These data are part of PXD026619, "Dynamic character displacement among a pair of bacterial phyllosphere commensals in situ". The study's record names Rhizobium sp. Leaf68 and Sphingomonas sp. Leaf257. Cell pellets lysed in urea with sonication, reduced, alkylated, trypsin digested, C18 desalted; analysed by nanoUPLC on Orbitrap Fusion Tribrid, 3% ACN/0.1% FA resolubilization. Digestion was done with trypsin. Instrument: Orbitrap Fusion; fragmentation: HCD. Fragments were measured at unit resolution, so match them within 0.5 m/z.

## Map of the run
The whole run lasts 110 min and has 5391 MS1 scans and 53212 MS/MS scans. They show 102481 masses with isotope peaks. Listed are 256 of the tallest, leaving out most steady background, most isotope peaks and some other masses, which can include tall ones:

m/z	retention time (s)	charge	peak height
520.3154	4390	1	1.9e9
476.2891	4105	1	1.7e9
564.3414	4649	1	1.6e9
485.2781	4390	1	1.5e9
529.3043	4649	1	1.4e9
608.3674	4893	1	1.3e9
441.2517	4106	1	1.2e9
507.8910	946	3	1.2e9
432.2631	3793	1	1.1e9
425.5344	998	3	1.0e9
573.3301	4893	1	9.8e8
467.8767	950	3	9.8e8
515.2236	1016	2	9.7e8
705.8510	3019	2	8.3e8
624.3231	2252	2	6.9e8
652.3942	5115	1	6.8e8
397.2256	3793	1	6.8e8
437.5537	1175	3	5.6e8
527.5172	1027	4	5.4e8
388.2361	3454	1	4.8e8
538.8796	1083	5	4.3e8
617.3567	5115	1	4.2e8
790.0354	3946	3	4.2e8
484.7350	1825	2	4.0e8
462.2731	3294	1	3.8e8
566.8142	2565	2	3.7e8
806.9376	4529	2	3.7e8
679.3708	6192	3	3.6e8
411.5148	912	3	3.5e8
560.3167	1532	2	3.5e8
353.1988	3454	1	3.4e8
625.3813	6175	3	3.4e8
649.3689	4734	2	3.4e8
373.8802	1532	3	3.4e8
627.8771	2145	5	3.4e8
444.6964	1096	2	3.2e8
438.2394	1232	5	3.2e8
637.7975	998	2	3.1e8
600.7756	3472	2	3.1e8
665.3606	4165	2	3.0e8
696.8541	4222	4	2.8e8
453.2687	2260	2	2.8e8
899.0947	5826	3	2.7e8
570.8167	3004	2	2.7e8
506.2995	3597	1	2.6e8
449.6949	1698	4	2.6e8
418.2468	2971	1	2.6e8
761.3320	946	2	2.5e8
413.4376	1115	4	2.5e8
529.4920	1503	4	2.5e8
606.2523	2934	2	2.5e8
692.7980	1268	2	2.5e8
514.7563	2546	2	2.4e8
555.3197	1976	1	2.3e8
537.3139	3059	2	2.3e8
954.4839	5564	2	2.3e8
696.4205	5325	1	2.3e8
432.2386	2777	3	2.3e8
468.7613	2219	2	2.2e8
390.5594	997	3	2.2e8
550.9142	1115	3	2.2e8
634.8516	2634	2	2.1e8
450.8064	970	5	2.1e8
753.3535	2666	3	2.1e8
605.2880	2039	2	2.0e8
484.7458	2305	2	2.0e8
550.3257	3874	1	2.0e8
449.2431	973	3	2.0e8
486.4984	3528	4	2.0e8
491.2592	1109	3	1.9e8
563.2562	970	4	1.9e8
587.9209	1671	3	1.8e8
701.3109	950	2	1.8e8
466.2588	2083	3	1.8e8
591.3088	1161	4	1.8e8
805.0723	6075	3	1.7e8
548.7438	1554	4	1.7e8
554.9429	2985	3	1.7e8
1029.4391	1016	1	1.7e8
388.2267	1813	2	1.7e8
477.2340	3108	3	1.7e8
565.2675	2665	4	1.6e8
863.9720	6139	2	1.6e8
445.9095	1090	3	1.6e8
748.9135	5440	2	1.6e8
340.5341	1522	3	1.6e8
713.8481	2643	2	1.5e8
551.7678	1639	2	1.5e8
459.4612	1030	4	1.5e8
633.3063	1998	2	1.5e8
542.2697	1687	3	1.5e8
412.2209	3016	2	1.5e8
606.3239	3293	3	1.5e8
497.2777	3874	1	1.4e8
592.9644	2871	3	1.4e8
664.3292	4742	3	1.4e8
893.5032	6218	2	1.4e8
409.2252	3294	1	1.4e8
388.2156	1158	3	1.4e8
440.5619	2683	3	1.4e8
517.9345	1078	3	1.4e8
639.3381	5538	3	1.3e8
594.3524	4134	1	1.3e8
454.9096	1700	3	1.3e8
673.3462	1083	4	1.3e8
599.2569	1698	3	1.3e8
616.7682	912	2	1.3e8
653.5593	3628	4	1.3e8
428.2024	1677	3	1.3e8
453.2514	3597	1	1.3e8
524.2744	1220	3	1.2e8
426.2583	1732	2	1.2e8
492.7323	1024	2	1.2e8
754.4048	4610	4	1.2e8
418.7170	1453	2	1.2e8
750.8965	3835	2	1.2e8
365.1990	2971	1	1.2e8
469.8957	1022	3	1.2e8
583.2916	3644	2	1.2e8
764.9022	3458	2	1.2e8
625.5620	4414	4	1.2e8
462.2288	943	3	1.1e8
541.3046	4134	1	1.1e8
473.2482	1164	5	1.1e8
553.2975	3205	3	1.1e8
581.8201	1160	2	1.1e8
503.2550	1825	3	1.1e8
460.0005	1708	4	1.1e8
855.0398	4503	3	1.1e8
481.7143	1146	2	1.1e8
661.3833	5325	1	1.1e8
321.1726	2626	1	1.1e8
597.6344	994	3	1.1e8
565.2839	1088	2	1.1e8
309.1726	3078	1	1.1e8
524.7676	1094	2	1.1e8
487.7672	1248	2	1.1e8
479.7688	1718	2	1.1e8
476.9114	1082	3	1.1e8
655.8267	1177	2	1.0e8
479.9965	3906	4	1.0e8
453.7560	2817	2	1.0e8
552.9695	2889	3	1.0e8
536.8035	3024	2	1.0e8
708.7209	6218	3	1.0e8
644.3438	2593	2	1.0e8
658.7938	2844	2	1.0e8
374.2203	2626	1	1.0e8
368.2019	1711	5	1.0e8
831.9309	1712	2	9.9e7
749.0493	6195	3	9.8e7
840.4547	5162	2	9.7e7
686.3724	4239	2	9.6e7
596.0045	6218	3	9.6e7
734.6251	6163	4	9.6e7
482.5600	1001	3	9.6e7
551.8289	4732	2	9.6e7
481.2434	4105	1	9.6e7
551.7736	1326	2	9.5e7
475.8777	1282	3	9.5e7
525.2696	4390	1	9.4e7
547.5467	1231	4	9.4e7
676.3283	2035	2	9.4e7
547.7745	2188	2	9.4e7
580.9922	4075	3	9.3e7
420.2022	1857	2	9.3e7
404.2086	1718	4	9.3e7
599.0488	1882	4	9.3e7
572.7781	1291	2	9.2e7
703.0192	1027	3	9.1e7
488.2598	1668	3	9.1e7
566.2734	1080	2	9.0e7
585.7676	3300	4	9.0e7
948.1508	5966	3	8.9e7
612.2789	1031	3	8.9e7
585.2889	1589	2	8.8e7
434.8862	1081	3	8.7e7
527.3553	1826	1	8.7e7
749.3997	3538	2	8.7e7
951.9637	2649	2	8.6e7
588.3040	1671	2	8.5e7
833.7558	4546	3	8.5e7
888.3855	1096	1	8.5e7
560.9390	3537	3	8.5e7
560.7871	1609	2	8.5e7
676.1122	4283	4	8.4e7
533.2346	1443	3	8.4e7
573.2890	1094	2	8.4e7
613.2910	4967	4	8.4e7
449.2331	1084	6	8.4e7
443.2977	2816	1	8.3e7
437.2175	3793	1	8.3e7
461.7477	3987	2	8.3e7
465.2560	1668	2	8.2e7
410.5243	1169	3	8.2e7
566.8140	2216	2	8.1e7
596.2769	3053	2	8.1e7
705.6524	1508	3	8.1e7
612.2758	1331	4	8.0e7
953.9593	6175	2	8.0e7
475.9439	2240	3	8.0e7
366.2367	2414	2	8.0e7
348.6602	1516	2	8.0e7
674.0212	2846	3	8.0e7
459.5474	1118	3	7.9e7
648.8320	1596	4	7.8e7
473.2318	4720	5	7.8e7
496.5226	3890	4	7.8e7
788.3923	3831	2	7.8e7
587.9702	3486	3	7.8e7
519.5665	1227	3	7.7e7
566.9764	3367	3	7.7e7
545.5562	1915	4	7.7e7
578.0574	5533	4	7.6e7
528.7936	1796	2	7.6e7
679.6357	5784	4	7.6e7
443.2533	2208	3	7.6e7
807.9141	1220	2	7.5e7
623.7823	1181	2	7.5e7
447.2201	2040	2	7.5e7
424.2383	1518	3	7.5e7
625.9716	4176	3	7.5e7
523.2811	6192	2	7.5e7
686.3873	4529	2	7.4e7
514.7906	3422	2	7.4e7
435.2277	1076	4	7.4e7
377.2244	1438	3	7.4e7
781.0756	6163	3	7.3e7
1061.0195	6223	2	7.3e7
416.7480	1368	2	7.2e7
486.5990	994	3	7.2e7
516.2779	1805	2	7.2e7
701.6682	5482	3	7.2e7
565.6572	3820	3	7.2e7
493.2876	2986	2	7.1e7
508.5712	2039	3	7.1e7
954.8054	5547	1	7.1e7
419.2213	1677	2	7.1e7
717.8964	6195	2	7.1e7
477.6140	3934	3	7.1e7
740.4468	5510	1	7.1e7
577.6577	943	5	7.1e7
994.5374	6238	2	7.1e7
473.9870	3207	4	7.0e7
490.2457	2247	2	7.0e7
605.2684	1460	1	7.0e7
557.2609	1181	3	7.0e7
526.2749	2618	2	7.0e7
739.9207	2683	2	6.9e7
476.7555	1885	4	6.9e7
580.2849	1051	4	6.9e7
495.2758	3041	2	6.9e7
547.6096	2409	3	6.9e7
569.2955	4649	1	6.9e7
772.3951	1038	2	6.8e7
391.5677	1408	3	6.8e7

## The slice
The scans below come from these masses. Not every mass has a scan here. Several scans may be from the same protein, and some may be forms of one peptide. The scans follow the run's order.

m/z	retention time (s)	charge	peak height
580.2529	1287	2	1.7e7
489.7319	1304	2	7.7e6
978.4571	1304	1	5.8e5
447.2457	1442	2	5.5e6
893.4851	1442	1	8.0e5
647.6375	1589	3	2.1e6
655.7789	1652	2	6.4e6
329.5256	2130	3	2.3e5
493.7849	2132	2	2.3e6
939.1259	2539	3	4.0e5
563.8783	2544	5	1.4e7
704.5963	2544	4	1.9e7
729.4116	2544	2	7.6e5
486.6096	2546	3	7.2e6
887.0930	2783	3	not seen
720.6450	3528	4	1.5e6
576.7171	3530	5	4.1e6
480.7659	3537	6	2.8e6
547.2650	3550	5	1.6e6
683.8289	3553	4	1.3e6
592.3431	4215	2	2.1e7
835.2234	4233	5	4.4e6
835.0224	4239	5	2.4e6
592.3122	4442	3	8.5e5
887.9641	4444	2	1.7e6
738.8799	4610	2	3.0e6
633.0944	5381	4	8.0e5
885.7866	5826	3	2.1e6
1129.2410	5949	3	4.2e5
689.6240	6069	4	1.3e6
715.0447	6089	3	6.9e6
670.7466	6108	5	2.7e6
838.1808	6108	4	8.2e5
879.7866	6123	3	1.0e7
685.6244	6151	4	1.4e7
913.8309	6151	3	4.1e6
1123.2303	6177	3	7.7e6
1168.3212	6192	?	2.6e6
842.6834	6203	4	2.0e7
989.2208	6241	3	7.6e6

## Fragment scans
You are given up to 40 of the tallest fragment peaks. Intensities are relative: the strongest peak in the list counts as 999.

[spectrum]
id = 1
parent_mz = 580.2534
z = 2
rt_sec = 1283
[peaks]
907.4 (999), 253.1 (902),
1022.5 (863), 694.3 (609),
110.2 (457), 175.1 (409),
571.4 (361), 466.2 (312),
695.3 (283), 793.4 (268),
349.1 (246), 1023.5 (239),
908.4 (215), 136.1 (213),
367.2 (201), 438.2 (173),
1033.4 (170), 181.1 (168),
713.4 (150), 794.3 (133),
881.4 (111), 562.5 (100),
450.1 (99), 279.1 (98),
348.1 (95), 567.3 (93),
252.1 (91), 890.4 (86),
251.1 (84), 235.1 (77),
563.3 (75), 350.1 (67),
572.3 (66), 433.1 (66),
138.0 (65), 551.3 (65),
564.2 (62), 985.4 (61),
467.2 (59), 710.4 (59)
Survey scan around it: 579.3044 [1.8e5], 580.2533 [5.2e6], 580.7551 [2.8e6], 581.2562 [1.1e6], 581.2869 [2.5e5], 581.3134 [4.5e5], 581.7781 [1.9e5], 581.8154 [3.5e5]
Peptide: HDNVIMC[Carbamidomethyl]DR - very strong, 99%
Ion assignments:
175.1,y1
235.1,b2-H2O
253.1,b2
348.1,y5++
349.1,b3-H2O
367.2,b3
433.1,y3-NH3
438.2,a4
450.1,y3
466.2,b4
467.2,b4 iso1
551.3,a5
571.4,p-H2O++
694.3,y5
695.3,y5 iso1
710.4,b6
793.4,y6
794.3,y6 iso1
890.4,y7-NH3
907.4,y7
908.4,y7 iso1
985.4,b8
1022.5,y8
1023.5,y8 iso1

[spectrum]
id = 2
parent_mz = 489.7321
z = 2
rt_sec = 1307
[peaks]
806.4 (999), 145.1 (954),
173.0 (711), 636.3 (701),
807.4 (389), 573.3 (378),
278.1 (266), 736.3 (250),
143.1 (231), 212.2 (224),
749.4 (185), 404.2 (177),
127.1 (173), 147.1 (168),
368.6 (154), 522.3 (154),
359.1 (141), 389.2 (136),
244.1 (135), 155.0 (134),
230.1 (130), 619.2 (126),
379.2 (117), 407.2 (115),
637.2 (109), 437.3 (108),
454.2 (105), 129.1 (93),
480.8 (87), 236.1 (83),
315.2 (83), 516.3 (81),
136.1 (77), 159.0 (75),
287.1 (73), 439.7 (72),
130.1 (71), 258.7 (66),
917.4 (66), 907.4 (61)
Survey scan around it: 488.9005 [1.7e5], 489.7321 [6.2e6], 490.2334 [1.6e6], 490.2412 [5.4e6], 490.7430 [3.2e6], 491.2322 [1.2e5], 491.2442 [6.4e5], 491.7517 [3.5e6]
Peptide: ATGINDEMK - very strong, 99%
Ion assignments:
129.1,y1-H2O
145.1,a2
147.1,y1
155.0,b2-H2O
173.0,b2
212.2,b3-H2O
230.1,b3
278.1,y2
315.2,a4
389.2,y3-H2O
407.2,y3
454.2,y8++
480.8,p-H2O++
522.3,y4
619.2,y5-NH3
636.3,y5
637.2,y5 iso1
749.4,y6
806.4,y7
807.4,y7 iso1
907.4,y8

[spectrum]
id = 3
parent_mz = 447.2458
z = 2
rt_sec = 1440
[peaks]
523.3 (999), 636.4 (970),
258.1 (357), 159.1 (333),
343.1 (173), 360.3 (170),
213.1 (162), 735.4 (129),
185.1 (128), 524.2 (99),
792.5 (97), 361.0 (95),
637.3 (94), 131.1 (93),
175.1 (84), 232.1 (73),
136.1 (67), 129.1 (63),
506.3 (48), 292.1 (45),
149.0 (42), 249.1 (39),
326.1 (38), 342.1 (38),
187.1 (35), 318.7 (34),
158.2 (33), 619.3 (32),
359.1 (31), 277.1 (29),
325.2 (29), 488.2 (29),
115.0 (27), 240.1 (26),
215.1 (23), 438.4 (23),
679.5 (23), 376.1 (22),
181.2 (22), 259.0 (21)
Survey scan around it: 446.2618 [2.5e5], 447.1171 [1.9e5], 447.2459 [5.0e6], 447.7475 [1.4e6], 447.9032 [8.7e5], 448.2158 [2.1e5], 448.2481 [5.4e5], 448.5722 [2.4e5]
Peptide: TGVIYQGR - very strong, 99%
Ion assignments:
131.1,a2
136.1,Imm-Y
158.2,y1-NH3
159.1,b2
175.1,y1
215.1,y2-NH3
232.1,y2
240.1,b3-H2O
258.1,b3
318.7,y5++
342.1,y3-H2O
343.1,y3-NH3
360.3,y3
438.4,p-H2O++
523.3,y4
524.2,y4 iso1
619.3,y5-NH3
636.4,y5
637.3,y5 iso1
735.4,y6
792.5,y7

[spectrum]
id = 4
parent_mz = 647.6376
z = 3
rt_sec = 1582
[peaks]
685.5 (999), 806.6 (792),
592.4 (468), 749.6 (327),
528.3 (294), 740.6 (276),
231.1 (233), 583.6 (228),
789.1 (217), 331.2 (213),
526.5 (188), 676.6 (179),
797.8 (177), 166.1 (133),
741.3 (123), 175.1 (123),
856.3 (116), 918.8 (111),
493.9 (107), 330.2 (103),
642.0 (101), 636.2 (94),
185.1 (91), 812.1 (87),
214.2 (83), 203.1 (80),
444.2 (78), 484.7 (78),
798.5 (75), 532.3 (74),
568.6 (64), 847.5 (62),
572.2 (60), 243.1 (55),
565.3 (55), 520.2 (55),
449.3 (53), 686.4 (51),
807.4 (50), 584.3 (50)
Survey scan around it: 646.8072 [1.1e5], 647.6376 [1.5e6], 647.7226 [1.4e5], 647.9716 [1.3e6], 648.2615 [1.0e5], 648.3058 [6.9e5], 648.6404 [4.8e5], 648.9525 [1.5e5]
Peptide: DDVNQWQSAHAAATDRR - very strong, 99%
Ion assignments:
166.1,y2++ or b3++
175.1,y1
203.1,a2
231.1,b2
330.2,b3
331.2,y2
444.2,b4
449.3,y8++
484.7,y9++
528.3,y10++
572.2,b5
592.4,y11++
642.0,p-H2O+++
685.5,y12++
741.3,b6-NH3
749.6,y13++
806.6,y14++
856.3,y15++

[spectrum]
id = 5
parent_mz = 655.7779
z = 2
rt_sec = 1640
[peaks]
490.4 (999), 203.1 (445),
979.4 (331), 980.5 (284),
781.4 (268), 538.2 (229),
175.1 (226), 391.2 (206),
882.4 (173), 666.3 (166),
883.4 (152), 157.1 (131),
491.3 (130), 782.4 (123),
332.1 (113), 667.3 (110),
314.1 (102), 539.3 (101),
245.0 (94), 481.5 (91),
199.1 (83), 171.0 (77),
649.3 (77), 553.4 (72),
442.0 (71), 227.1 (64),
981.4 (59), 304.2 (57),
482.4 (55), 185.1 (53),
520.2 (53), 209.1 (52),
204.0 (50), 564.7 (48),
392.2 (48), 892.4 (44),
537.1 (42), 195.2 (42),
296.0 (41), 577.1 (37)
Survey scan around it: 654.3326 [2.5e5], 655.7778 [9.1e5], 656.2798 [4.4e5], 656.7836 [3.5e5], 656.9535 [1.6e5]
Peptide: SDEPTDQFSER - very strong, 99%
Ion assignments:
157.1,y1-H2O
175.1,y1 or a2
185.1,b2-H2O
203.1,b2
314.1,b3-H2O
332.1,b3
391.2,y3
392.2,y3 iso1
490.4,y8++
520.2,y4-H2O
538.2,y4
539.3,y4 iso1
649.3,y5-NH3
666.3,y5
781.4,y6
782.4,y6 iso1
882.4,y7
892.4,a8
979.4,y8

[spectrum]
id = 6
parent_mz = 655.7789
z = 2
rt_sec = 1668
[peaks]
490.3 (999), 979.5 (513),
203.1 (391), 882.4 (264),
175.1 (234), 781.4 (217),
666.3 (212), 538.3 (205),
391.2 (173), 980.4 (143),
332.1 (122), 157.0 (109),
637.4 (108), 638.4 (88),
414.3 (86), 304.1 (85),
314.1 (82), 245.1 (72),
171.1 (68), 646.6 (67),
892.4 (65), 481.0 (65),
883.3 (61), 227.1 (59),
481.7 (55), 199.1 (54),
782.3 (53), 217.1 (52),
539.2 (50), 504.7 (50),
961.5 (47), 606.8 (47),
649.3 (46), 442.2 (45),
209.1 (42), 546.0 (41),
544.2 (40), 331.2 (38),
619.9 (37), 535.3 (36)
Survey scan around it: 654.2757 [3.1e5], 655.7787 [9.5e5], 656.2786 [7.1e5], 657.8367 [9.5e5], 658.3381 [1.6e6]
Same precursor as scan 5 and at about the same time. Recurring here: scan 5's b3, y3, y4, y5, y6, y7, y8 and y8++.
Peptide: SDEPTDQFSER - very strong, 99%
Ion assignments:
175.1,a2 or y1
203.1,b2
304.1,y2 or a3
314.1,b3-H2O
332.1,b3
391.2,y3
490.3,y8++
538.3,y4
539.2,y4 iso1
649.3,y5-NH3
666.3,y5
781.4,y6
782.3,y6 iso1
882.4,y7
883.3,y7 iso1
892.4,a8
961.5,y8-H2O
979.5,y8
980.4,y8 iso1

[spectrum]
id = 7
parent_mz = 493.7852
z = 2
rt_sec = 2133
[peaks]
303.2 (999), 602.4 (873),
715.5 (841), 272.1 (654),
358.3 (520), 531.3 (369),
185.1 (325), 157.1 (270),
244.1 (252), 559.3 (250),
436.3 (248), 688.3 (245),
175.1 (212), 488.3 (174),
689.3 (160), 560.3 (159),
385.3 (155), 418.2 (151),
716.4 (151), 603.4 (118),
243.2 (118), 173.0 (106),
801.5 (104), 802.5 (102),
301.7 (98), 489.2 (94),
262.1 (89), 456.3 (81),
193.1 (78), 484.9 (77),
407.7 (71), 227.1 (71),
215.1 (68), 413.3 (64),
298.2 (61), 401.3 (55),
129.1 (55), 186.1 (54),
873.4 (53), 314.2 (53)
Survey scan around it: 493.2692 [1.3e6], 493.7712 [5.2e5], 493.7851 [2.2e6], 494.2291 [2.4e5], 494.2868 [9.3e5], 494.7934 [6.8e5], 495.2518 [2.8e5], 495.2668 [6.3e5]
Peptide: DGVLALDKR - very strong, 99%
Ion assignments:
157.1,y1-H2O
173.0,b2
175.1,y1
244.1,a3
272.1,b3
301.7,y5++
303.2,y2
358.3,y6++
385.3,b4
401.3,y3-NH3
407.7,y7++
418.2,y3
436.3,y8++
456.3,b5
484.9,p-H2O++
531.3,y4
602.4,y5
603.4,y5 iso1
715.5,y6
716.4,y6 iso1

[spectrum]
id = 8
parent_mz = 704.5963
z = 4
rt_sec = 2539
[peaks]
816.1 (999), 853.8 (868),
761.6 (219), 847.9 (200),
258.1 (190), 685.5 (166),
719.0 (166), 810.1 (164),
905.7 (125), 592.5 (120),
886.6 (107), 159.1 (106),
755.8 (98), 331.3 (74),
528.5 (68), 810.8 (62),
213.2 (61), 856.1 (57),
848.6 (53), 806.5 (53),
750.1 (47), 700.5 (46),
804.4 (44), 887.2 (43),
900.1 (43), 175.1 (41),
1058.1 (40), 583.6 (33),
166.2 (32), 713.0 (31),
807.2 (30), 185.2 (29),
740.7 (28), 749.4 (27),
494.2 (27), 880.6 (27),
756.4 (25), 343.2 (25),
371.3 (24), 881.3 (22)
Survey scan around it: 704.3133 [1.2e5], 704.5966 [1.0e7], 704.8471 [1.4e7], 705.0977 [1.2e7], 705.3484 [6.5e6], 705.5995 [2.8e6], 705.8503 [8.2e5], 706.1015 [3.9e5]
Relative to scan 4, the neutral mass is about 874.47 Da heavier. The peaks in common include scan 4's y1, y2, y10++, y11++, y12++, y13++, y14++ and y15++.
Peptide: TGVIYQGRDDVNQWQSAHAAATDRR - very strong, 99%
Ion assignments:
166.2,y2++
175.1,y1
258.1,b3
331.3,y2
343.2,a4
371.3,b4
528.5,y10++
592.5,y11++
685.5,y12++
719.0,y19+++
749.4,y13++
755.8,y20-H2O+++ or y20-NH3+++
761.6,y20+++
806.5,y14++
810.1,y21-H2O+++ or y21-NH3+++
816.1,y21+++
853.8,y22+++
856.1,y15++
886.6,y23+++
905.7,y24+++

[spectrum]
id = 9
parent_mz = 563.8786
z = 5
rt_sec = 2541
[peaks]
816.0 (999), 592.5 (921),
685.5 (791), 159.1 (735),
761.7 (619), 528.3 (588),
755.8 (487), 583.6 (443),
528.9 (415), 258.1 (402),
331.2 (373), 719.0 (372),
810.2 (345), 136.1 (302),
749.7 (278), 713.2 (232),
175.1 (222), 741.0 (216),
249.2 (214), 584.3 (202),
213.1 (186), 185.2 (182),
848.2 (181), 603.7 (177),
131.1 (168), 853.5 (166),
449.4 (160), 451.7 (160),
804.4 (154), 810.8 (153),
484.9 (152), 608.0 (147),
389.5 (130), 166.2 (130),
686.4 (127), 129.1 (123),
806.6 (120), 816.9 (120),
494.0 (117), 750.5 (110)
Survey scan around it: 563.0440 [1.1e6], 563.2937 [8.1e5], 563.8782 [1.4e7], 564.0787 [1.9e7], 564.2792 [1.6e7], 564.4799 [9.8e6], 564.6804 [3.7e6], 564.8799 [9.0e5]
The same neutral mass as scan 8, in a different charge state and at about the same time. Shared peaks include that scan's y11++, y12++, y13++, y14++, y19+++, y20+++, y21+++ and y22+++.
Peptide: TGVIYQGRDDVNQWQSAHAAATDRR - very strong, 99%
Ion assignments:
131.1,a2
136.1,Imm-Y
166.2,y2++
175.1,y1
258.1,b3
331.2,y2
449.4,y8++
484.9,y9++
528.3,y10++
592.5,y11++
685.5,y12++
719.0,y19+++
749.7,y13++
761.7,y20+++
806.6,y14++
816.0,y21+++
853.5,y22+++

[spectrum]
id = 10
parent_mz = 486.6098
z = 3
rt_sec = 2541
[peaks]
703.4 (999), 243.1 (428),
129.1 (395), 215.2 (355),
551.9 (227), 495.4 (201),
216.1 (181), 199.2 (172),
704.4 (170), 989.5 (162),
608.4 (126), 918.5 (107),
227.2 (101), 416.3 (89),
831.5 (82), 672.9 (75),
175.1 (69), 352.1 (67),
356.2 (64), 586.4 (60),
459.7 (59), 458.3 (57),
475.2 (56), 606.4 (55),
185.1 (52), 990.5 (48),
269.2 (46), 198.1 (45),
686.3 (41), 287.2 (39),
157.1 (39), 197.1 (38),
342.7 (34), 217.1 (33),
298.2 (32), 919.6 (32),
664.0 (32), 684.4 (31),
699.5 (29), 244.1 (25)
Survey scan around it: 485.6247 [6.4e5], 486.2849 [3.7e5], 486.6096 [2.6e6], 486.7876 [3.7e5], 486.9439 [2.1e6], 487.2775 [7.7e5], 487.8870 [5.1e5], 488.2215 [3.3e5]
Peptide: IEIIASKPMATQR - very strong, 99%
Ion assignments:
157.1,y1-H2O
175.1,y1
215.2,a2
243.1,b2
352.1,y6++
356.2,b3
416.3,y7++
458.3,y4-NH3
459.7,y8++
475.2,y4
495.4,y9++
551.9,y10++
606.4,y5
608.4,y11++
664.0,y12-H2O++
672.9,y12++
686.3,y6-NH3
703.4,y6
704.4,y6 iso1
831.5,y7
918.5,y8
919.6,y8 iso1
989.5,y9
990.5,y9 iso1

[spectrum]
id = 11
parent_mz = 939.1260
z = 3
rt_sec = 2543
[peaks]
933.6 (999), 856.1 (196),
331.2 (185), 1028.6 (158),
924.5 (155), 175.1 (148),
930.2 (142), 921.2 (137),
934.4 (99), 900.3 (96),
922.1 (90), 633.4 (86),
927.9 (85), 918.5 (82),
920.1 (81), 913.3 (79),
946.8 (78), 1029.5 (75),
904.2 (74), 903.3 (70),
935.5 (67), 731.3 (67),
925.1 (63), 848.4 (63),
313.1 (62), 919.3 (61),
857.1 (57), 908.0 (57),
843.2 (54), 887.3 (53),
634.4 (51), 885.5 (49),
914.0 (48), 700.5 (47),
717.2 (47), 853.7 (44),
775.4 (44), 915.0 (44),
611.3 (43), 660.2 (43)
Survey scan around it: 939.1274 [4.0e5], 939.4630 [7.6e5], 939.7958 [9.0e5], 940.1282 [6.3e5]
The same neutral mass as scan 8, in a different charge state and at about the same time. Recurring here: scan 8's y1, y2 and y15++.
Peptide: TGVIYQGRDDVNQWQSAHAAATDRR - strong, 90%
Ion assignments:
175.1,y1
313.1,y2-H2O
331.2,y2
856.1,y15++
924.5,b16++
1028.6,b18++

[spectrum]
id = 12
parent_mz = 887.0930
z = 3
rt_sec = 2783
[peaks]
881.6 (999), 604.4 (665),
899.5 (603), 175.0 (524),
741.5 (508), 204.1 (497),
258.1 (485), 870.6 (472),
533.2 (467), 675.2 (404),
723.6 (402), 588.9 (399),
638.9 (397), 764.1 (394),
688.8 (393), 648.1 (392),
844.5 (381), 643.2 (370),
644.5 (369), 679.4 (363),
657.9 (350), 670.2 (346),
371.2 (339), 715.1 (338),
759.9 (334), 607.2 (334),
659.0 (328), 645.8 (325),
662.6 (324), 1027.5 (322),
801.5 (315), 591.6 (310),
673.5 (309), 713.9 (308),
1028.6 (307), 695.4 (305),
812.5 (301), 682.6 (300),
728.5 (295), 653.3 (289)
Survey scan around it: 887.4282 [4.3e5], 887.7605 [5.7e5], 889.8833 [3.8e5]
Compared with scan 8, the neutral mass is about 156.10 Da lighter. Shared peaks include scan 8's b3, b4 and y1. Shifted by that mass, divided by the ion's charge: scan 8's y14++ to 728.5 (y13++ here).
Peptide: TGVIYQGRDDVNQWQSAHAAATDR - very strong, 99%
Ion assignments:
175.0,y1
258.1,b3
371.2,b4
533.2,y5
604.4,y6
728.5,y13++
741.5,y7
812.5,y8
899.5,y9
1027.5,y10

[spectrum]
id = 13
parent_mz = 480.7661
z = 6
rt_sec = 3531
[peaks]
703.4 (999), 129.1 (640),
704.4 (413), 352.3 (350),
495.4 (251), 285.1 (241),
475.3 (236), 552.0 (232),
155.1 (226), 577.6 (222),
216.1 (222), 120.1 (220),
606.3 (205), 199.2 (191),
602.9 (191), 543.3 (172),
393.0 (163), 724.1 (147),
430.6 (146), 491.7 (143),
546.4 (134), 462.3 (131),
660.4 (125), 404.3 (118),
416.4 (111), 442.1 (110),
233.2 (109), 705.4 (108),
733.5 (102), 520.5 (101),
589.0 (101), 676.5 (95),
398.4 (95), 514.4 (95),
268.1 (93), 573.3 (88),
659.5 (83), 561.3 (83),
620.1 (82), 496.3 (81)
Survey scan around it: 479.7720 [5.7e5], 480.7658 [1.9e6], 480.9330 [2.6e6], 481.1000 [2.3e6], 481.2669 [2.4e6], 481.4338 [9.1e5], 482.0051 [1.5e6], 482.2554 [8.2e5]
Compared with scan 10, this peptide measures about 1421.75 Da heavier. Recurring here: that scan's y4, y5, y6, y6++, y7++, y9++ and y10++.
Peptide: EALLFHSEGRPGKIEIIASKPMATQR - strong, 90%
Ion assignments:
120.1,Imm-F
285.1,y2-H2O
352.3,y6++
404.3,y3
416.4,y7++
475.3,y4
495.4,y9++
552.0,y10++
606.3,y5
703.4,y6
704.4,y6 iso1

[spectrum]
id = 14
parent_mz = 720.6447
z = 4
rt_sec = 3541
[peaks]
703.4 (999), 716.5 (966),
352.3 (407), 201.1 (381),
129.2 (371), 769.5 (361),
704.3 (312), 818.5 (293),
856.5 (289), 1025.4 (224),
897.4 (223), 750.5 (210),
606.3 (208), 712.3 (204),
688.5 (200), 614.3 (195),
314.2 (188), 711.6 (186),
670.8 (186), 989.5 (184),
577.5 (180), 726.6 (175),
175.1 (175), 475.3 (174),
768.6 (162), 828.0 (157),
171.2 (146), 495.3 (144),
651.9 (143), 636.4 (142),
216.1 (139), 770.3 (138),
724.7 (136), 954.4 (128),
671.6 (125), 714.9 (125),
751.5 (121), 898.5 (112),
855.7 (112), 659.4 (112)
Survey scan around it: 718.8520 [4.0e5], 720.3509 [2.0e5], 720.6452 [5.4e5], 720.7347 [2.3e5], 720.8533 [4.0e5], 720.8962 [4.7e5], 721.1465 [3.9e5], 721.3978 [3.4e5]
The same neutral mass as scan 13, in a different charge state and at about the same time. Shared peaks include that scan's y4, y5, y6, y6++ and y9++.
Peptide: EALLFHSEGRPGKIEIIASKPMATQR - very strong, 99%
Ion assignments:
175.1,y1
201.1,b2
314.2,b3
352.3,y6++
475.3,y4
495.3,y9++
606.3,y5
651.9,y18+++
703.4,y6
704.3,y6 iso1
712.3,b13++
716.5,p-H2O++++
726.6,b20+++
768.6,b14++
769.5,y21+++
818.5,y22+++
856.5,y23+++
989.5,y9
1025.4,b19++

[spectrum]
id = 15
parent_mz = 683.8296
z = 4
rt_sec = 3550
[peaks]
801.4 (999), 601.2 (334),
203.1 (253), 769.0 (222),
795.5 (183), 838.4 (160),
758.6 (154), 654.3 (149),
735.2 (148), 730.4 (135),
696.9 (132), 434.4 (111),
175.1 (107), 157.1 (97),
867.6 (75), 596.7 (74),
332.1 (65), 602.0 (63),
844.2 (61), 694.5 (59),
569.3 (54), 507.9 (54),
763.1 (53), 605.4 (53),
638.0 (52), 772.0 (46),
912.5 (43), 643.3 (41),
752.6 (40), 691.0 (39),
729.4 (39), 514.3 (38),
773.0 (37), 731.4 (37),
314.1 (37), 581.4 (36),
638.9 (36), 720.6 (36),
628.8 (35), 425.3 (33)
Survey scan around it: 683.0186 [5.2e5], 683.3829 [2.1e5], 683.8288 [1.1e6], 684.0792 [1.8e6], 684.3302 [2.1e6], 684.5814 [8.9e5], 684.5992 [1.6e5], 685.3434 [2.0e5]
Peptide: SDEPTDQFSEREALLFHSEGRPGK - very strong, 98%
Ion assignments:
175.1,a2
203.1,b2
314.1,b3-H2O
332.1,b3
434.4,y8++
507.9,y9++
514.3,y5
643.3,y6
654.3,y17+++
696.9,y18+++
730.4,y7
731.4,y7 iso1
735.2,y19+++
769.0,y20+++
801.4,y21+++
867.6,y8

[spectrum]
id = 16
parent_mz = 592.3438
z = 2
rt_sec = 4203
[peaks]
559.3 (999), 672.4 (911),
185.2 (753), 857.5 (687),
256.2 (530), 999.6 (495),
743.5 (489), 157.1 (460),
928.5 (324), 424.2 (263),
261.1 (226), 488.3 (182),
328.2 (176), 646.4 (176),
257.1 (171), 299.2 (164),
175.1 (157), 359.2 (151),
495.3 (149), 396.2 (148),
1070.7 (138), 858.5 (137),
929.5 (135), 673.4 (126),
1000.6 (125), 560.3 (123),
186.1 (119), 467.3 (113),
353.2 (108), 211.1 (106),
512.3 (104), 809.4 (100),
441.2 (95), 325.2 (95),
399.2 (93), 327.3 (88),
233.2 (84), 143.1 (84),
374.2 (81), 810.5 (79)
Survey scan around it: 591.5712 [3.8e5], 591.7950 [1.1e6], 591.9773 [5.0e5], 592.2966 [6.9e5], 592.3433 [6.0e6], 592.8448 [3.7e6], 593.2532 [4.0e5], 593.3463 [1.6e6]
Peptide: IAAANAIAELAR - very strong, 99%
Ion assignments:
157.1,a2
175.1,y1
185.2,b2
256.2,b3
299.2,a4
327.3,b4
359.2,y3
424.2,b5-NH3
441.2,b5
488.3,y4
495.3,b6-NH3
512.3,b6
559.3,y5
560.3,y5 iso1
672.4,y6
673.4,y6 iso1
743.5,y7
857.5,y8
858.5,y8 iso1
928.5,y9
929.5,y9 iso1
999.6,y10
1000.6,y10 iso1
1070.7,y11

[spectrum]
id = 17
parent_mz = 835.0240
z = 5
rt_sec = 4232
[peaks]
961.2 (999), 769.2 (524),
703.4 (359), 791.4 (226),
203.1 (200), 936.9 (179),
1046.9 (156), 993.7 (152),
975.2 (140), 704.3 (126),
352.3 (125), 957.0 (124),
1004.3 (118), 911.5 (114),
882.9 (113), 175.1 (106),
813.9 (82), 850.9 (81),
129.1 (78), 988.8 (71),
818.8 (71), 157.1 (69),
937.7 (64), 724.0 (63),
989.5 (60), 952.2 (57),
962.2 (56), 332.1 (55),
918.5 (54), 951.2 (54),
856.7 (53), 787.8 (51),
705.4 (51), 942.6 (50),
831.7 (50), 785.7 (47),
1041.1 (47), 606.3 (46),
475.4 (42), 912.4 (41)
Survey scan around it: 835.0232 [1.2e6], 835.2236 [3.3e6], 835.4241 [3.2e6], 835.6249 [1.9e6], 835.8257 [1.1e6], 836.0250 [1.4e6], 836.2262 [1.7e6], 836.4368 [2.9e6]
Against scan 13, the neutral mass is about 1291.53 Da heavier. Recurring here: scan 13's y4, y5, y6 and y6++.
Peptide: SDEPTDQFSEREALLFHSEGRPGKIEIIASKPMATQR - strong, 90%
Ion assignments:
157.1,y1-H2O
175.1,y1 or a2
203.1,b2
332.1,b3
352.3,y6++
475.4,y4
606.3,y5
703.4,y6
704.3,y6 iso1
724.0,y20+++
769.2,y21+++
818.8,y22+++
918.5,y8
989.5,y9

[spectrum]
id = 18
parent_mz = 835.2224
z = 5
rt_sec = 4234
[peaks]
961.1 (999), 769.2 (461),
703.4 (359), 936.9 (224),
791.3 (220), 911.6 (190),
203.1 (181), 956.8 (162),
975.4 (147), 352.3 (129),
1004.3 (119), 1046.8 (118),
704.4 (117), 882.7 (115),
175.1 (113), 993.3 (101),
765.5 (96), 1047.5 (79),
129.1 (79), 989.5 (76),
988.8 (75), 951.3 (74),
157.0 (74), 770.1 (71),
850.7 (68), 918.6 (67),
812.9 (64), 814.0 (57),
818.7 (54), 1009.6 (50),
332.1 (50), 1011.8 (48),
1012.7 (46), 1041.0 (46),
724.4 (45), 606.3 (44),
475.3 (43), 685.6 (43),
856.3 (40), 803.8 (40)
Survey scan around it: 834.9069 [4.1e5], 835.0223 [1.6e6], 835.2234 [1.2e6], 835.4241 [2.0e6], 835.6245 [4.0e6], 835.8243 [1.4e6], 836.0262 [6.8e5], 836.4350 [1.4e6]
Peptide: SDEPTDQFSEREALLFHSEGRPGKIEIIASKPMATQR isolated at M+1 - moderate, 75% / SDEPTDQ[Deamidated]FSEREALLFHSEGRPGKIEIIASKPMATQR - very weak, 15%
A deamidated peptide is hard to tell from a heavier isotope of the unmodified one.
Ion assignments for the first candidate:
157.0,y1-H2O
175.1,y1 or a2
203.1,b2
332.1,b3
352.3,y6++
475.3,y4
606.3,y5
703.4,y6
704.4,y6 iso1
818.7,y22+++
856.3,y23+++
911.6,y25-H2O+++
918.6,y8
989.5,y9

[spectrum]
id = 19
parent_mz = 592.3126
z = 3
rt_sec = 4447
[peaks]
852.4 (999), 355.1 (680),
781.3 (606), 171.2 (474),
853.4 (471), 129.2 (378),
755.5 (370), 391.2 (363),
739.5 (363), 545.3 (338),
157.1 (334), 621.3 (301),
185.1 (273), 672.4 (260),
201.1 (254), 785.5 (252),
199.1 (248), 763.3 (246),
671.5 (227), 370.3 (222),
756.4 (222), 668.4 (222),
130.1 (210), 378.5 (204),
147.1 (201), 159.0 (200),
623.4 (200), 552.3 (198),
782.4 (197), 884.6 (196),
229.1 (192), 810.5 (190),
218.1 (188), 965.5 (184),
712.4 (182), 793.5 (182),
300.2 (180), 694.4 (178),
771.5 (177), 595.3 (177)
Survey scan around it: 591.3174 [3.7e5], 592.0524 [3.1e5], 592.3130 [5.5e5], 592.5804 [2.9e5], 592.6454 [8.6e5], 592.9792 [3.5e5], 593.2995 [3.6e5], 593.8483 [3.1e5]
Peptide: VVVNGAGAAAIAC[Carbamidomethyl]TELMK - very strong, 99%
Ion assignments:
129.2,y1-H2O
147.1,y1
171.2,a2
199.1,b2
370.3,b9++
391.2,y3
621.3,y5
668.4,b8
739.5,y15++ or b9
763.3,y6-H2O
781.3,y6
782.4,y6 iso1
793.5,b10-NH3
810.5,b10
852.4,y7
853.4,y7 iso1
965.5,y8

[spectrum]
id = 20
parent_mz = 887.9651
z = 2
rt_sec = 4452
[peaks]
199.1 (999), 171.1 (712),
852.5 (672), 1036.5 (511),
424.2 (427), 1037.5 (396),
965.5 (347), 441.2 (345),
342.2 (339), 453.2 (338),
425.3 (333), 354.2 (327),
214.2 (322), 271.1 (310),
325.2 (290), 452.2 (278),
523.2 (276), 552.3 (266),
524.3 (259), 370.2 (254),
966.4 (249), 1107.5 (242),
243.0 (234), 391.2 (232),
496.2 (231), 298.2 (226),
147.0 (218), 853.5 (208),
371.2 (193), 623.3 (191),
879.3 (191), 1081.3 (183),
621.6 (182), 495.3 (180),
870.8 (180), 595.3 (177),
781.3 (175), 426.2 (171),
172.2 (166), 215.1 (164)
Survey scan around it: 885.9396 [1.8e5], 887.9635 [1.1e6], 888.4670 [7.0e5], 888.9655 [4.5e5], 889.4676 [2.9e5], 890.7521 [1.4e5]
The same neutral mass as scan 19, at another charge and at about the same time. Recurring here: scan 19's b2, y1, y3, y6, y7 and y8.
Peptide: VVVNGAGAAAIAC[Carbamidomethyl]TELMK - very strong, 99%
Ion assignments:
147.0,y1
171.1,a2
199.1,b2
298.2,b3
391.2,y3
452.2,b5-NH3
523.2,b6-NH3
781.3,y6
852.5,y7
853.5,y7 iso1
879.3,p-H2O++
965.5,y8
966.4,y8 iso1
1036.5,y9
1037.5,y9 iso1
1107.5,y10

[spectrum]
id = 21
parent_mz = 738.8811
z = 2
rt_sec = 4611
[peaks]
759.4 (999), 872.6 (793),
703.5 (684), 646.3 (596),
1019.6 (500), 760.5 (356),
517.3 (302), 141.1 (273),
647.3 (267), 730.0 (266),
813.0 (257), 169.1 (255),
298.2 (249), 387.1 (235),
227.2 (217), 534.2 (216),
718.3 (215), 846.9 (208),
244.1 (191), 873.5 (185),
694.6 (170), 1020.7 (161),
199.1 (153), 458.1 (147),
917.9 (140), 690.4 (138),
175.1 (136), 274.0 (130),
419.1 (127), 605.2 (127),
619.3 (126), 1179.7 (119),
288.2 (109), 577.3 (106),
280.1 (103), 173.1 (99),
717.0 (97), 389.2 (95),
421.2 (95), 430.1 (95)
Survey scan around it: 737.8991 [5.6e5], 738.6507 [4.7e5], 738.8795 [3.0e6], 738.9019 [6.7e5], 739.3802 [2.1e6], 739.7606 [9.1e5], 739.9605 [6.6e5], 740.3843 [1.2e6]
Peptide: APEC[Carbamidomethyl]FIIEQTLR - very strong, 99%
Ion assignments:
141.1,a2
169.1,b2
175.1,y1
280.1,b3-H2O
288.2,y2
298.2,b3
389.2,y3
458.1,b4
517.3,y4
577.3,a5
605.2,b5
646.3,y5
647.3,y5 iso1
690.4,a6
703.5,y11++
718.3,b6
730.0,p-H2O++
759.4,y6
760.5,y6 iso1
872.6,y7
873.5,y7 iso1
1019.6,y8
1020.7,y8 iso1
1179.7,y9

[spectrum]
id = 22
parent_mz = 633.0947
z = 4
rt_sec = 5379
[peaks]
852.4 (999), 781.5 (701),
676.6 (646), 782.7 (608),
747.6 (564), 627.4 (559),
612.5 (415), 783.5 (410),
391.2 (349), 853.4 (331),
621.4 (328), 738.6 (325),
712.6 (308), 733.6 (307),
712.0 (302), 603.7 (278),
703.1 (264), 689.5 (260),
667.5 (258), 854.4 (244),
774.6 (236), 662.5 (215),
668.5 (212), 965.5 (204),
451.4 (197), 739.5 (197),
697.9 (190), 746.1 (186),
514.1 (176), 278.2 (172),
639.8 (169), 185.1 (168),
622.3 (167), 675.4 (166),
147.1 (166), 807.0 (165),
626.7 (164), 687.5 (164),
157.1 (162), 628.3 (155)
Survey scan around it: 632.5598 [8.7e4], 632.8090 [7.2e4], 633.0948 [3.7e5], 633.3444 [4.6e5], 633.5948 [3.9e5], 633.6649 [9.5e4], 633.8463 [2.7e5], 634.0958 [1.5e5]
Compared with scan 19, the neutral mass is about 754.43 Da heavier. Shared peaks include that scan's y1, y3, y5, y6, y7 and y8. Shifted by that mass, divided by the ion's charge: that scan's b9++ to 747.6 (b15++ here).
Peptide: RLDEIKVVVNGAGAAAIAC[Carbamidomethyl]TELMK - very strong, 99%
Ion assignments:
147.1,y1
278.2,y2
391.2,y3
451.4,b13+++
612.5,b11++
621.4,y5
622.3,y5 iso1
627.4,b5
628.3,b5 iso1
667.5,b13-H2O++
676.6,b13++
703.1,b14-H2O++
712.0,b14++
747.6,b15++
781.5,y6
852.4,y7
853.4,y7 iso1
965.5,y8

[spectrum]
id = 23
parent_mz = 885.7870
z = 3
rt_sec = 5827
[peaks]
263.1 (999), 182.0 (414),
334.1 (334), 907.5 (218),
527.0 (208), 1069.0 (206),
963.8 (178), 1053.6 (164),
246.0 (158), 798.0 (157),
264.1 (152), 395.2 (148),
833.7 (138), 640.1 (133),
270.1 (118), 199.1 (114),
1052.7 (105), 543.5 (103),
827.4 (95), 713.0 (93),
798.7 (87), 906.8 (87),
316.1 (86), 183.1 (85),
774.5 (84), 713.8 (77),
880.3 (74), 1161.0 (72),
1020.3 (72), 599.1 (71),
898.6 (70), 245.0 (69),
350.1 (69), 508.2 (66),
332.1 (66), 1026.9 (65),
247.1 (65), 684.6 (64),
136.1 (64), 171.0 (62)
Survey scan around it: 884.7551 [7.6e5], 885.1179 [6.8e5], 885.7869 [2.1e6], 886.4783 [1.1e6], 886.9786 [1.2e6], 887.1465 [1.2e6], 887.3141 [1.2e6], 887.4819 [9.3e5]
Peptide: DM[Oxidation]APSPIIFAMANPEPEIRPELAK isolated at M+2 - strong, 90%
Ion assignments:
245.0,b2-H2O
263.1,b2
316.1,b3-H2O
334.1,b3
527.0,y9++
640.1,y11++
713.0,y19+++
774.5,y21+++
798.0,y14++ or y22+++
833.7,y15++
906.8,y16++
963.8,y17++
1020.3,y18++
1052.7,y9
1069.0,y19++
1161.0,y21++

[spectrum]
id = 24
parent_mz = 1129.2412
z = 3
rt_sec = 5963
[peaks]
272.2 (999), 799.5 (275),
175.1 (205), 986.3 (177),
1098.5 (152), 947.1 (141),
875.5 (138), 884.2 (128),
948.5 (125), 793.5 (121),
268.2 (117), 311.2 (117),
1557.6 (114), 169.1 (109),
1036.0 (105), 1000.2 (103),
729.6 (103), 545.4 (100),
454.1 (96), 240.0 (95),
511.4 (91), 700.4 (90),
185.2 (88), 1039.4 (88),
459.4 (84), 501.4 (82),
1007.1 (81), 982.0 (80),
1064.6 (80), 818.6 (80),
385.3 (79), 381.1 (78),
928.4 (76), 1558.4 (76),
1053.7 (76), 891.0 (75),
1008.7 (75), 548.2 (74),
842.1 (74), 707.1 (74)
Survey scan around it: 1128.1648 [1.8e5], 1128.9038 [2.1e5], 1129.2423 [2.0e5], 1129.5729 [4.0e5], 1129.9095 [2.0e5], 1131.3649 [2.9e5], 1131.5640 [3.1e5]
Peptide: QRVPEEVALAYGTQHSFGPEYIIPAPFDPR isolated at M+1 - strong, 90%
Ion assignments:
175.1,y1
272.2,y2
799.5,y7
884.2,b16++
948.5,b17-H2O++
986.3,y17++ or b18++
1000.2,b27+++
1008.7,y9-NH3
1557.6,b28++

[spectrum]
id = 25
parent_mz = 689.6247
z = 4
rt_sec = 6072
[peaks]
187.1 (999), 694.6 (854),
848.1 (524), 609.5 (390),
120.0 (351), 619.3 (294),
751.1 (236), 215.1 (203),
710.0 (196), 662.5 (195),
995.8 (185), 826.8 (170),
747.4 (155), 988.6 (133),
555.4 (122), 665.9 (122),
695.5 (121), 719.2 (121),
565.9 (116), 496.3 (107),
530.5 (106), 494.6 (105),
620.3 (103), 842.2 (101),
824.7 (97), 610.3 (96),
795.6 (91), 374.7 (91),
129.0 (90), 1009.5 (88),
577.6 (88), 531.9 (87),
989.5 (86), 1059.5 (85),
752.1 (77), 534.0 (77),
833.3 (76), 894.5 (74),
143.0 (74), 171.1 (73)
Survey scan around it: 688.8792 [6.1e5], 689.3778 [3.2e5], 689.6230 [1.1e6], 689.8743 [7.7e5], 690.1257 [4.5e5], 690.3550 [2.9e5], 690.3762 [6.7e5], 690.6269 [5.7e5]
Peptide: TLTEALHGADVFLGLSAAGALKPEM[Oxidation]VK - very strong, 99%
Ion assignments:
120.0,Imm-F
129.0,y1-H2O
187.1,a2
215.1,b2
530.5,y10++
565.9,y11++
609.5,y12++
619.3,y5
620.3,y5 iso1
665.9,y13++
694.6,y14++
710.0,y21+++
747.4,y6
751.1,y15++
824.7,y16++
848.1,y25+++
894.5,b9
988.6,y9
989.5,y9 iso1
995.8,y20++
1009.5,b10
1059.5,y10

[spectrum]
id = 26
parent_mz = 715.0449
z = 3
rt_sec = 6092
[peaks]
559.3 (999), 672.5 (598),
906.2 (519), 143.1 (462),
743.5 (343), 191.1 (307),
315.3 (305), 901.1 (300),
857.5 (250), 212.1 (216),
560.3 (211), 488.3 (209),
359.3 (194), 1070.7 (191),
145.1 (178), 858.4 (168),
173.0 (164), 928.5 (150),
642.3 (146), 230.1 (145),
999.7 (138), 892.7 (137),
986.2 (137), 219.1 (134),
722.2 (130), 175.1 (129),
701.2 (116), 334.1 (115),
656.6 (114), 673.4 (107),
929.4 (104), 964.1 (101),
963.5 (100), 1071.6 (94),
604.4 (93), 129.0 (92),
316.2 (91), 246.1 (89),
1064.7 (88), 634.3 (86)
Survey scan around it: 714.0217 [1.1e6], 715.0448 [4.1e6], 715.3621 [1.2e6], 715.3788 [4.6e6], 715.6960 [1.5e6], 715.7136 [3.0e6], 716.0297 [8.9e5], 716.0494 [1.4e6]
Compared with scan 16, this peptide measures about 959.44 Da heavier. Shared peaks include that scan's y4, y5, y6, y7, y8, y9, y10 and y11.
Peptide: ATGINDEMKIAAANAIAELAR - very strong, 99%
Ion assignments:
145.1,a2
173.0,b2
175.1,y1
212.1,b3-H2O
230.1,b3
246.1,y2
359.3,y3
488.3,y4
559.3,y5
560.3,y5 iso1
656.6,y13++
672.5,y6
673.4,y6 iso1
701.2,b14++ or b7
722.2,y14++
743.5,y7
857.5,y8
858.4,y8 iso1
901.1,y17++
928.5,y9
929.4,y9 iso1
986.2,y19++
999.7,y10
1070.7,y11
1071.6,y11 iso1

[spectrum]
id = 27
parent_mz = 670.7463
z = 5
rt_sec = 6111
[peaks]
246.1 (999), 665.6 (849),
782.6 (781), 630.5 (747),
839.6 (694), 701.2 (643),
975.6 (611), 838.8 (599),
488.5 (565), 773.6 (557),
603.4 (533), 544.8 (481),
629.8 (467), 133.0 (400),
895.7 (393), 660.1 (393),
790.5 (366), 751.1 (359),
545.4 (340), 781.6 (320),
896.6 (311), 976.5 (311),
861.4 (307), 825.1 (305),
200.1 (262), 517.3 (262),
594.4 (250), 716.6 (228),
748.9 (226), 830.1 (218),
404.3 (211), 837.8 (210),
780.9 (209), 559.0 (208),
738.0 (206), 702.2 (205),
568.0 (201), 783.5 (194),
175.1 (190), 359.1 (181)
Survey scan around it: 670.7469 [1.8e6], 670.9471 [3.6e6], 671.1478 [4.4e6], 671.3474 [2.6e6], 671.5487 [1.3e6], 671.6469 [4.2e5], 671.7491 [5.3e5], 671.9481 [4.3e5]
Peptide: MNIPVFHDDQHGTAIIC[Carbamidomethyl]AAGLINAC[Carbamidomethyl]LLTKR - very strong, 99%
Ion assignments:
175.1,y1
246.1,b2
359.1,b3
404.3,y3
488.5,y8++
517.3,y4
559.0,y15+++
630.5,y5
665.6,y12++
701.2,y13++
738.0,b13-H2O++
780.9,y14++
782.6,b14++
790.5,y6
830.1,b15-H2O++
837.8,y15++
838.8,b15++
861.4,y7
895.7,b16++
975.6,y8
976.5,y8 iso1

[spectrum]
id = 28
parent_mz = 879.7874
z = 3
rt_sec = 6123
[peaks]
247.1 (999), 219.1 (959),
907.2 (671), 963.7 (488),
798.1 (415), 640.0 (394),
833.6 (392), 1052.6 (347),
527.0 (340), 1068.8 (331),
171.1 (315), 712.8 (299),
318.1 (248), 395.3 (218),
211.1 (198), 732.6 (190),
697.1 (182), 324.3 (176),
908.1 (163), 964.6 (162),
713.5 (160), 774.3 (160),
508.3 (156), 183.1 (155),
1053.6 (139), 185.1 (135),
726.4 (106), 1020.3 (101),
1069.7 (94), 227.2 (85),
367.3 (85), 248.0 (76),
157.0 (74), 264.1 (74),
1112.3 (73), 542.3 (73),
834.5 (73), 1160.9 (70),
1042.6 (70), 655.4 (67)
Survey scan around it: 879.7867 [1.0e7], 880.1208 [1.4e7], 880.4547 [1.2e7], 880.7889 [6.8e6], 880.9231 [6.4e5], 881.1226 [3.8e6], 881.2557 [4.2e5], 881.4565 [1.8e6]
Peptide: DMAPSPIIFAMANPEPEIRPELAK - very strong, 99%
Ion assignments:
219.1,a2
247.1,b2
318.1,b3
527.0,y9++
640.0,y11++
697.1,y12++
712.8,y19+++
713.5,y6
732.6,y13++
774.3,y21+++
798.1,y14++
833.6,y15++
907.2,y16++
963.7,y17++
1020.3,y18++
1052.6,y9
1053.6,y9 iso1
1068.8,y19++
1112.3,y20++
1160.9,y21++

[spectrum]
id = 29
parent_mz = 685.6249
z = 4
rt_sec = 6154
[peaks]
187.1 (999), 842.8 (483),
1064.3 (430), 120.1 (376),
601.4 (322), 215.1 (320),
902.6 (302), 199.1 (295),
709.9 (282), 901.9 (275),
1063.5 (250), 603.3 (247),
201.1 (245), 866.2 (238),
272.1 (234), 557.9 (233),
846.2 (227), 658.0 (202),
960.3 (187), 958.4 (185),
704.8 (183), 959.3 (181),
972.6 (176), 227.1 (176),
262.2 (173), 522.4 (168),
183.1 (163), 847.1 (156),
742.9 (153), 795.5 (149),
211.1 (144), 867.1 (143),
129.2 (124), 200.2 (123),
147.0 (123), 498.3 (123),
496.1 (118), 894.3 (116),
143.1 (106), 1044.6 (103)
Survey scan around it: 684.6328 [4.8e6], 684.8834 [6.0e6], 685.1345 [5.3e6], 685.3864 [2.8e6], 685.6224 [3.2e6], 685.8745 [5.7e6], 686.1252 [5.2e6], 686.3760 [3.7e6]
Compared with scan 25, this peptide measures about 16.00 Da lighter. Shared peaks include that scan's b2 and b9. Shifted by that mass, divided by the ion's charge: that scan's y5 to 603.3, y9 to 972.6, y10++ to 522.4, y11++ to 557.9, y13++ to 658.0.
Peptide: TLTEALHGADVFLGLSAAGALKPEMVK - very strong, 99%
Ion assignments:
120.1,Imm-F
129.2,y1-H2O
147.0,y1
187.1,a2
215.1,b2
498.3,b5-H2O
522.4,y10++
557.9,y11++
601.4,y12++ or a6
603.3,y5
658.0,y13++
742.9,y15++
795.5,a8
842.8,y25+++
866.2,y17++
894.3,b9
972.6,y9

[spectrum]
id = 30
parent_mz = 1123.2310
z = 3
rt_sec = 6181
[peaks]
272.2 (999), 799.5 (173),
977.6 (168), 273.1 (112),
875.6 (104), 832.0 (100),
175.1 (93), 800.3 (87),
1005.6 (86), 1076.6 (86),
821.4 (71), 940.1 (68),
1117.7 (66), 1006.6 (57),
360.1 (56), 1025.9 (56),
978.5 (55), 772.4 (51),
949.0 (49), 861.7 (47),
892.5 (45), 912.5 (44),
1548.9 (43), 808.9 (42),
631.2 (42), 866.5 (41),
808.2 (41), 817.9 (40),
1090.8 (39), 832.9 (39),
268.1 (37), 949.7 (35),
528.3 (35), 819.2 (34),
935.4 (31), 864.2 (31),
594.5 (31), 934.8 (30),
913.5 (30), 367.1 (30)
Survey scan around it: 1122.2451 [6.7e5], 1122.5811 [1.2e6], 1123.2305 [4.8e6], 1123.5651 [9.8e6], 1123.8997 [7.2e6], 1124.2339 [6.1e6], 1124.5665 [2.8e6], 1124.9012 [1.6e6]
Peptide: [Gln->pyro-Glu]-QRVPEEVALAYGTQHSFGPEYIIPAPFDPR - very strong, 99%
Ion assignments:
175.1,y1
268.1,b2
272.2,y2
367.1,b3
631.2,y5
799.5,y7
800.3,y7 iso1
821.4,b7
832.0,b15++
866.5,b16-H2O++
875.6,b16++
892.5,b8
912.5,y8
913.5,y8 iso1
949.0,b17++
1005.6,b9
1006.6,b9 iso1
1025.9,b19++
1076.6,b10
1090.8,b20++
1548.9,b28++

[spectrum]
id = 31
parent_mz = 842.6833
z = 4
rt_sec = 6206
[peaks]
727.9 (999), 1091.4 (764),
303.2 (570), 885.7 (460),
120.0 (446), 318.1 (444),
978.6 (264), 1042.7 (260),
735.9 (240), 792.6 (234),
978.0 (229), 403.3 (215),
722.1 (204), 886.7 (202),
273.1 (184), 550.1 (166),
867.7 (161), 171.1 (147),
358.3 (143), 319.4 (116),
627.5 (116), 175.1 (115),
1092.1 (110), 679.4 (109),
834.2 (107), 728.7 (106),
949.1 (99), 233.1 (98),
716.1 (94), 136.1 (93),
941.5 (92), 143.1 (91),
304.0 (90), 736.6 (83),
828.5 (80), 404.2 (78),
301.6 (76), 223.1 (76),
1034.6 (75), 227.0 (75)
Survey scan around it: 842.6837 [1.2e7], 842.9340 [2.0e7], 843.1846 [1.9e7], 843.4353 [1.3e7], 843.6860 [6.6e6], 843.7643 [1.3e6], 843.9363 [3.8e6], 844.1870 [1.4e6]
Against scan 7, the neutral mass is about 2381.15 Da heavier. The peaks in common include that scan's y1, y2, y5++ and y6++.
Peptide: VAFLSYSTFGNPEGQWIDNVRDGVLALDKR - very strong, 99%
Ion assignments:
120.0,Imm-F
136.1,Imm-Y
143.1,a2
171.1,b2
175.1,y1
301.6,y5++
303.2,y2
318.1,b3
358.3,y6++
403.3,a4
727.9,y19+++
735.9,y13++ or b14++
792.6,y14++
867.7,y23+++
885.7,y15++
978.0,y17++
1042.7,y18++
1091.4,y19++

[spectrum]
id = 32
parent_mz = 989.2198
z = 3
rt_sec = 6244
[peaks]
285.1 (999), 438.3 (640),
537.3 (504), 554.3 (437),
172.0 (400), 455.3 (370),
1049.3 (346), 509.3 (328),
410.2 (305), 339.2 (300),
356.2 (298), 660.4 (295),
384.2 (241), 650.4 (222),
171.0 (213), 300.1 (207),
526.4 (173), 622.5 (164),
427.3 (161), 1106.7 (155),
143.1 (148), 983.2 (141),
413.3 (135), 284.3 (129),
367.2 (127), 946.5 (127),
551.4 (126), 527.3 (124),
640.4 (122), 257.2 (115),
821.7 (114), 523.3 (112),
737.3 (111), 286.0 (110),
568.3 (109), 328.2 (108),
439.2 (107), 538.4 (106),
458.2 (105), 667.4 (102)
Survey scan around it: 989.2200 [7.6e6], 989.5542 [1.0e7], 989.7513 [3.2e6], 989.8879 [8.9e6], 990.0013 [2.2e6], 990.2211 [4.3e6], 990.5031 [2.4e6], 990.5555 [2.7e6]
Peptide: GNLVAVISN[Deamidated]GTAILGLGNLGALASKPVMEGK - moderate, 70% / GNLVAVISNGTAILGLGN[Deamidated]LGALASKPVMEGK - very weak, 20%
Ion assignments for the first candidate:
143.1,b3++
172.0,b2
257.2,a3
285.1,b3
356.2,a4
367.2,b4-NH3
384.2,b4
438.3,y8++ or b5-NH3
455.3,b5
537.3,b6-NH3
538.4,b6-NH3 iso1
554.3,b6
650.4,b7-NH3
660.4,y6
667.4,b7
737.3,b8-NH3
821.7,y17++
946.5,y9
983.2,p-H2O+++
1049.3,y22++
1106.7,y23++

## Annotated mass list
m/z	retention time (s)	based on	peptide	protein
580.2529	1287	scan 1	HDNVIMC[Carbamidomethyl]DR	NADP-dependent malic enzyme (A0ABU5LS02)
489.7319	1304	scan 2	ATGINDEMK	NADP-dependent malic enzyme (A0ABU5LS02)
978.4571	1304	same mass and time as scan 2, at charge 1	ATGINDEMK	NADP-dependent malic enzyme (A0ABU5LS02)
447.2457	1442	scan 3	TGVIYQGR	NADP-dependent malic enzyme (A0ABU5LS02)
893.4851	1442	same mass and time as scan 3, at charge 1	TGVIYQGR	NADP-dependent malic enzyme (A0ABU5LS02)
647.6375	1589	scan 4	DDVNQWQSAHAAATDRR	NADP-dependent malic enzyme (A0ABU5LS02)
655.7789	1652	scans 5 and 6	SDEPTDQFSER	NADP-dependent malic enzyme (A0ABU5LS02)
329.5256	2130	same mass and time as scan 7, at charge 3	DGVLALDKR	a variant or close relative of NADP-dependent malic enzyme (A0ABU5LS02)
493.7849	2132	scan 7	DGVLALDKR	a variant or close relative of NADP-dependent malic enzyme (A0ABU5LS02)
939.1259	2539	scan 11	TGVIYQGRDDVNQWQSAHAAATDRR	NADP-dependent malic enzyme (A0ABU5LS02)
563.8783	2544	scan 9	TGVIYQGRDDVNQWQSAHAAATDRR	NADP-dependent malic enzyme (A0ABU5LS02)
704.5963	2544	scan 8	TGVIYQGRDDVNQWQSAHAAATDRR	NADP-dependent malic enzyme (A0ABU5LS02)
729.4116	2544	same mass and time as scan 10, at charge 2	IEIIASKPMATQR	NADP-dependent malic enzyme (A0ABU5LS02)
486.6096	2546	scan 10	IEIIASKPMATQR	NADP-dependent malic enzyme (A0ABU5LS02)
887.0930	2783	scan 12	TGVIYQGRDDVNQWQSAHAAATDR	NADP-dependent malic enzyme (A0ABU5LS02)
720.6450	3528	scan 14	EALLFHSEGRPGKIEIIASKPMATQR	NADP-dependent malic enzyme (A0ABU5LS02)
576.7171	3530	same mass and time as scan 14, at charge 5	EALLFHSEGRPGKIEIIASKPMATQR	NADP-dependent malic enzyme (A0ABU5LS02)
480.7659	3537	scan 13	EALLFHSEGRPGKIEIIASKPMATQR	NADP-dependent malic enzyme (A0ABU5LS02)
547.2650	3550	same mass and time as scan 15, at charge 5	SDEPTDQFSEREALLFHSEGRPGK	NADP-dependent malic enzyme (A0ABU5LS02)
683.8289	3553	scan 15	SDEPTDQFSEREALLFHSEGRPGK	NADP-dependent malic enzyme (A0ABU5LS02)
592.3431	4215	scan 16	IAAANAIAELAR	NADP-dependent malic enzyme (A0ABU5LS02)
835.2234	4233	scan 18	SDEPTDQFSEREALLFHSEGRPGKIEIIASKPMATQR isolated at M+1 (uncertain)	NADP-dependent malic enzyme (A0ABU5LS02)
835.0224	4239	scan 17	SDEPTDQFSEREALLFHSEGRPGKIEIIASKPMATQR	NADP-dependent malic enzyme (A0ABU5LS02)
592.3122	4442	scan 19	VVVNGAGAAAIAC[Carbamidomethyl]TELMK	NADP-dependent malic enzyme (A0ABU5LS02)
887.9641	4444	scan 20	VVVNGAGAAAIAC[Carbamidomethyl]TELMK	NADP-dependent malic enzyme (A0ABU5LS02)
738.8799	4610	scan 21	APEC[Carbamidomethyl]FIIEQTLR	NADP-dependent malic enzyme (A0ABU5LS02)
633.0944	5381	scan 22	RLDEIKVVVNGAGAAAIAC[Carbamidomethyl]TELMK	NADP-dependent malic enzyme (A0ABU5LS02)
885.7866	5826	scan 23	DM[Oxidation]APSPIIFAMANPEPEIRPELAK isolated at M+2	NADP-dependent malic enzyme (A0ABU5LS02)
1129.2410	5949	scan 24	QRVPEEVALAYGTQHSFGPEYIIPAPFDPR isolated at M+1	NADP-dependent malic enzyme (A0ABU5LS02)
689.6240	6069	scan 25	TLTEALHGADVFLGLSAAGALKPEM[Oxidation]VK	NADP-dependent malic enzyme (A0ABU5LS02)
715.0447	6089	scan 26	ATGINDEMKIAAANAIAELAR	NADP-dependent malic enzyme (A0ABU5LS02)
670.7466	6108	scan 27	MNIPVFHDDQHGTAIIC[Carbamidomethyl]AAGLINAC[Carbamidomethyl]LLTKR	NADP-dependent malic enzyme (A0ABU5LS02)
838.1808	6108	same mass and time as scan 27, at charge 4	MNIPVFHDDQHGTAIIC[Carbamidomethyl]AAGLINAC[Carbamidomethyl]LLTKR	NADP-dependent malic enzyme (A0ABU5LS02)
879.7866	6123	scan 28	DMAPSPIIFAMANPEPEIRPELAK	NADP-dependent malic enzyme (A0ABU5LS02)
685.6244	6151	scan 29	TLTEALHGADVFLGLSAAGALKPEMVK	NADP-dependent malic enzyme (A0ABU5LS02)
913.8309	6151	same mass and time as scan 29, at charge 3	TLTEALHGADVFLGLSAAGALKPEMVK	NADP-dependent malic enzyme (A0ABU5LS02)
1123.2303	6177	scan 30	[Gln->pyro-Glu]-QRVPEEVALAYGTQHSFGPEYIIPAPFDPR	NADP-dependent malic enzyme (A0ABU5LS02)
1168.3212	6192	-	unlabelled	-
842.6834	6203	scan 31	VAFLSYSTFGNPEGQWIDNVRDGVLALDKR	a variant or close relative of NADP-dependent malic enzyme (A0ABU5LS02)
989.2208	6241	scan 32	GNLVAVISN[Deamidated]GTAILGLGNLGALASKPVMEGK (uncertain)	NADP-dependent malic enzyme (A0ABU5LS02)

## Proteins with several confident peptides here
- Scans 1, 2, 3, 4, 5, 6, 7, 8, 9, 10, 11, 12, 13, 14, 15, 16, 17, 18, 19, 20, 21, 22, 23, 24, 25, 26, 27, 28, 29, 30, 31 and 32: 23 peptides of NADP-dependent malic enzyme (N4G62_11870, A0ABU5LS02, Sphingomonas sanguinis) or of its close relatives.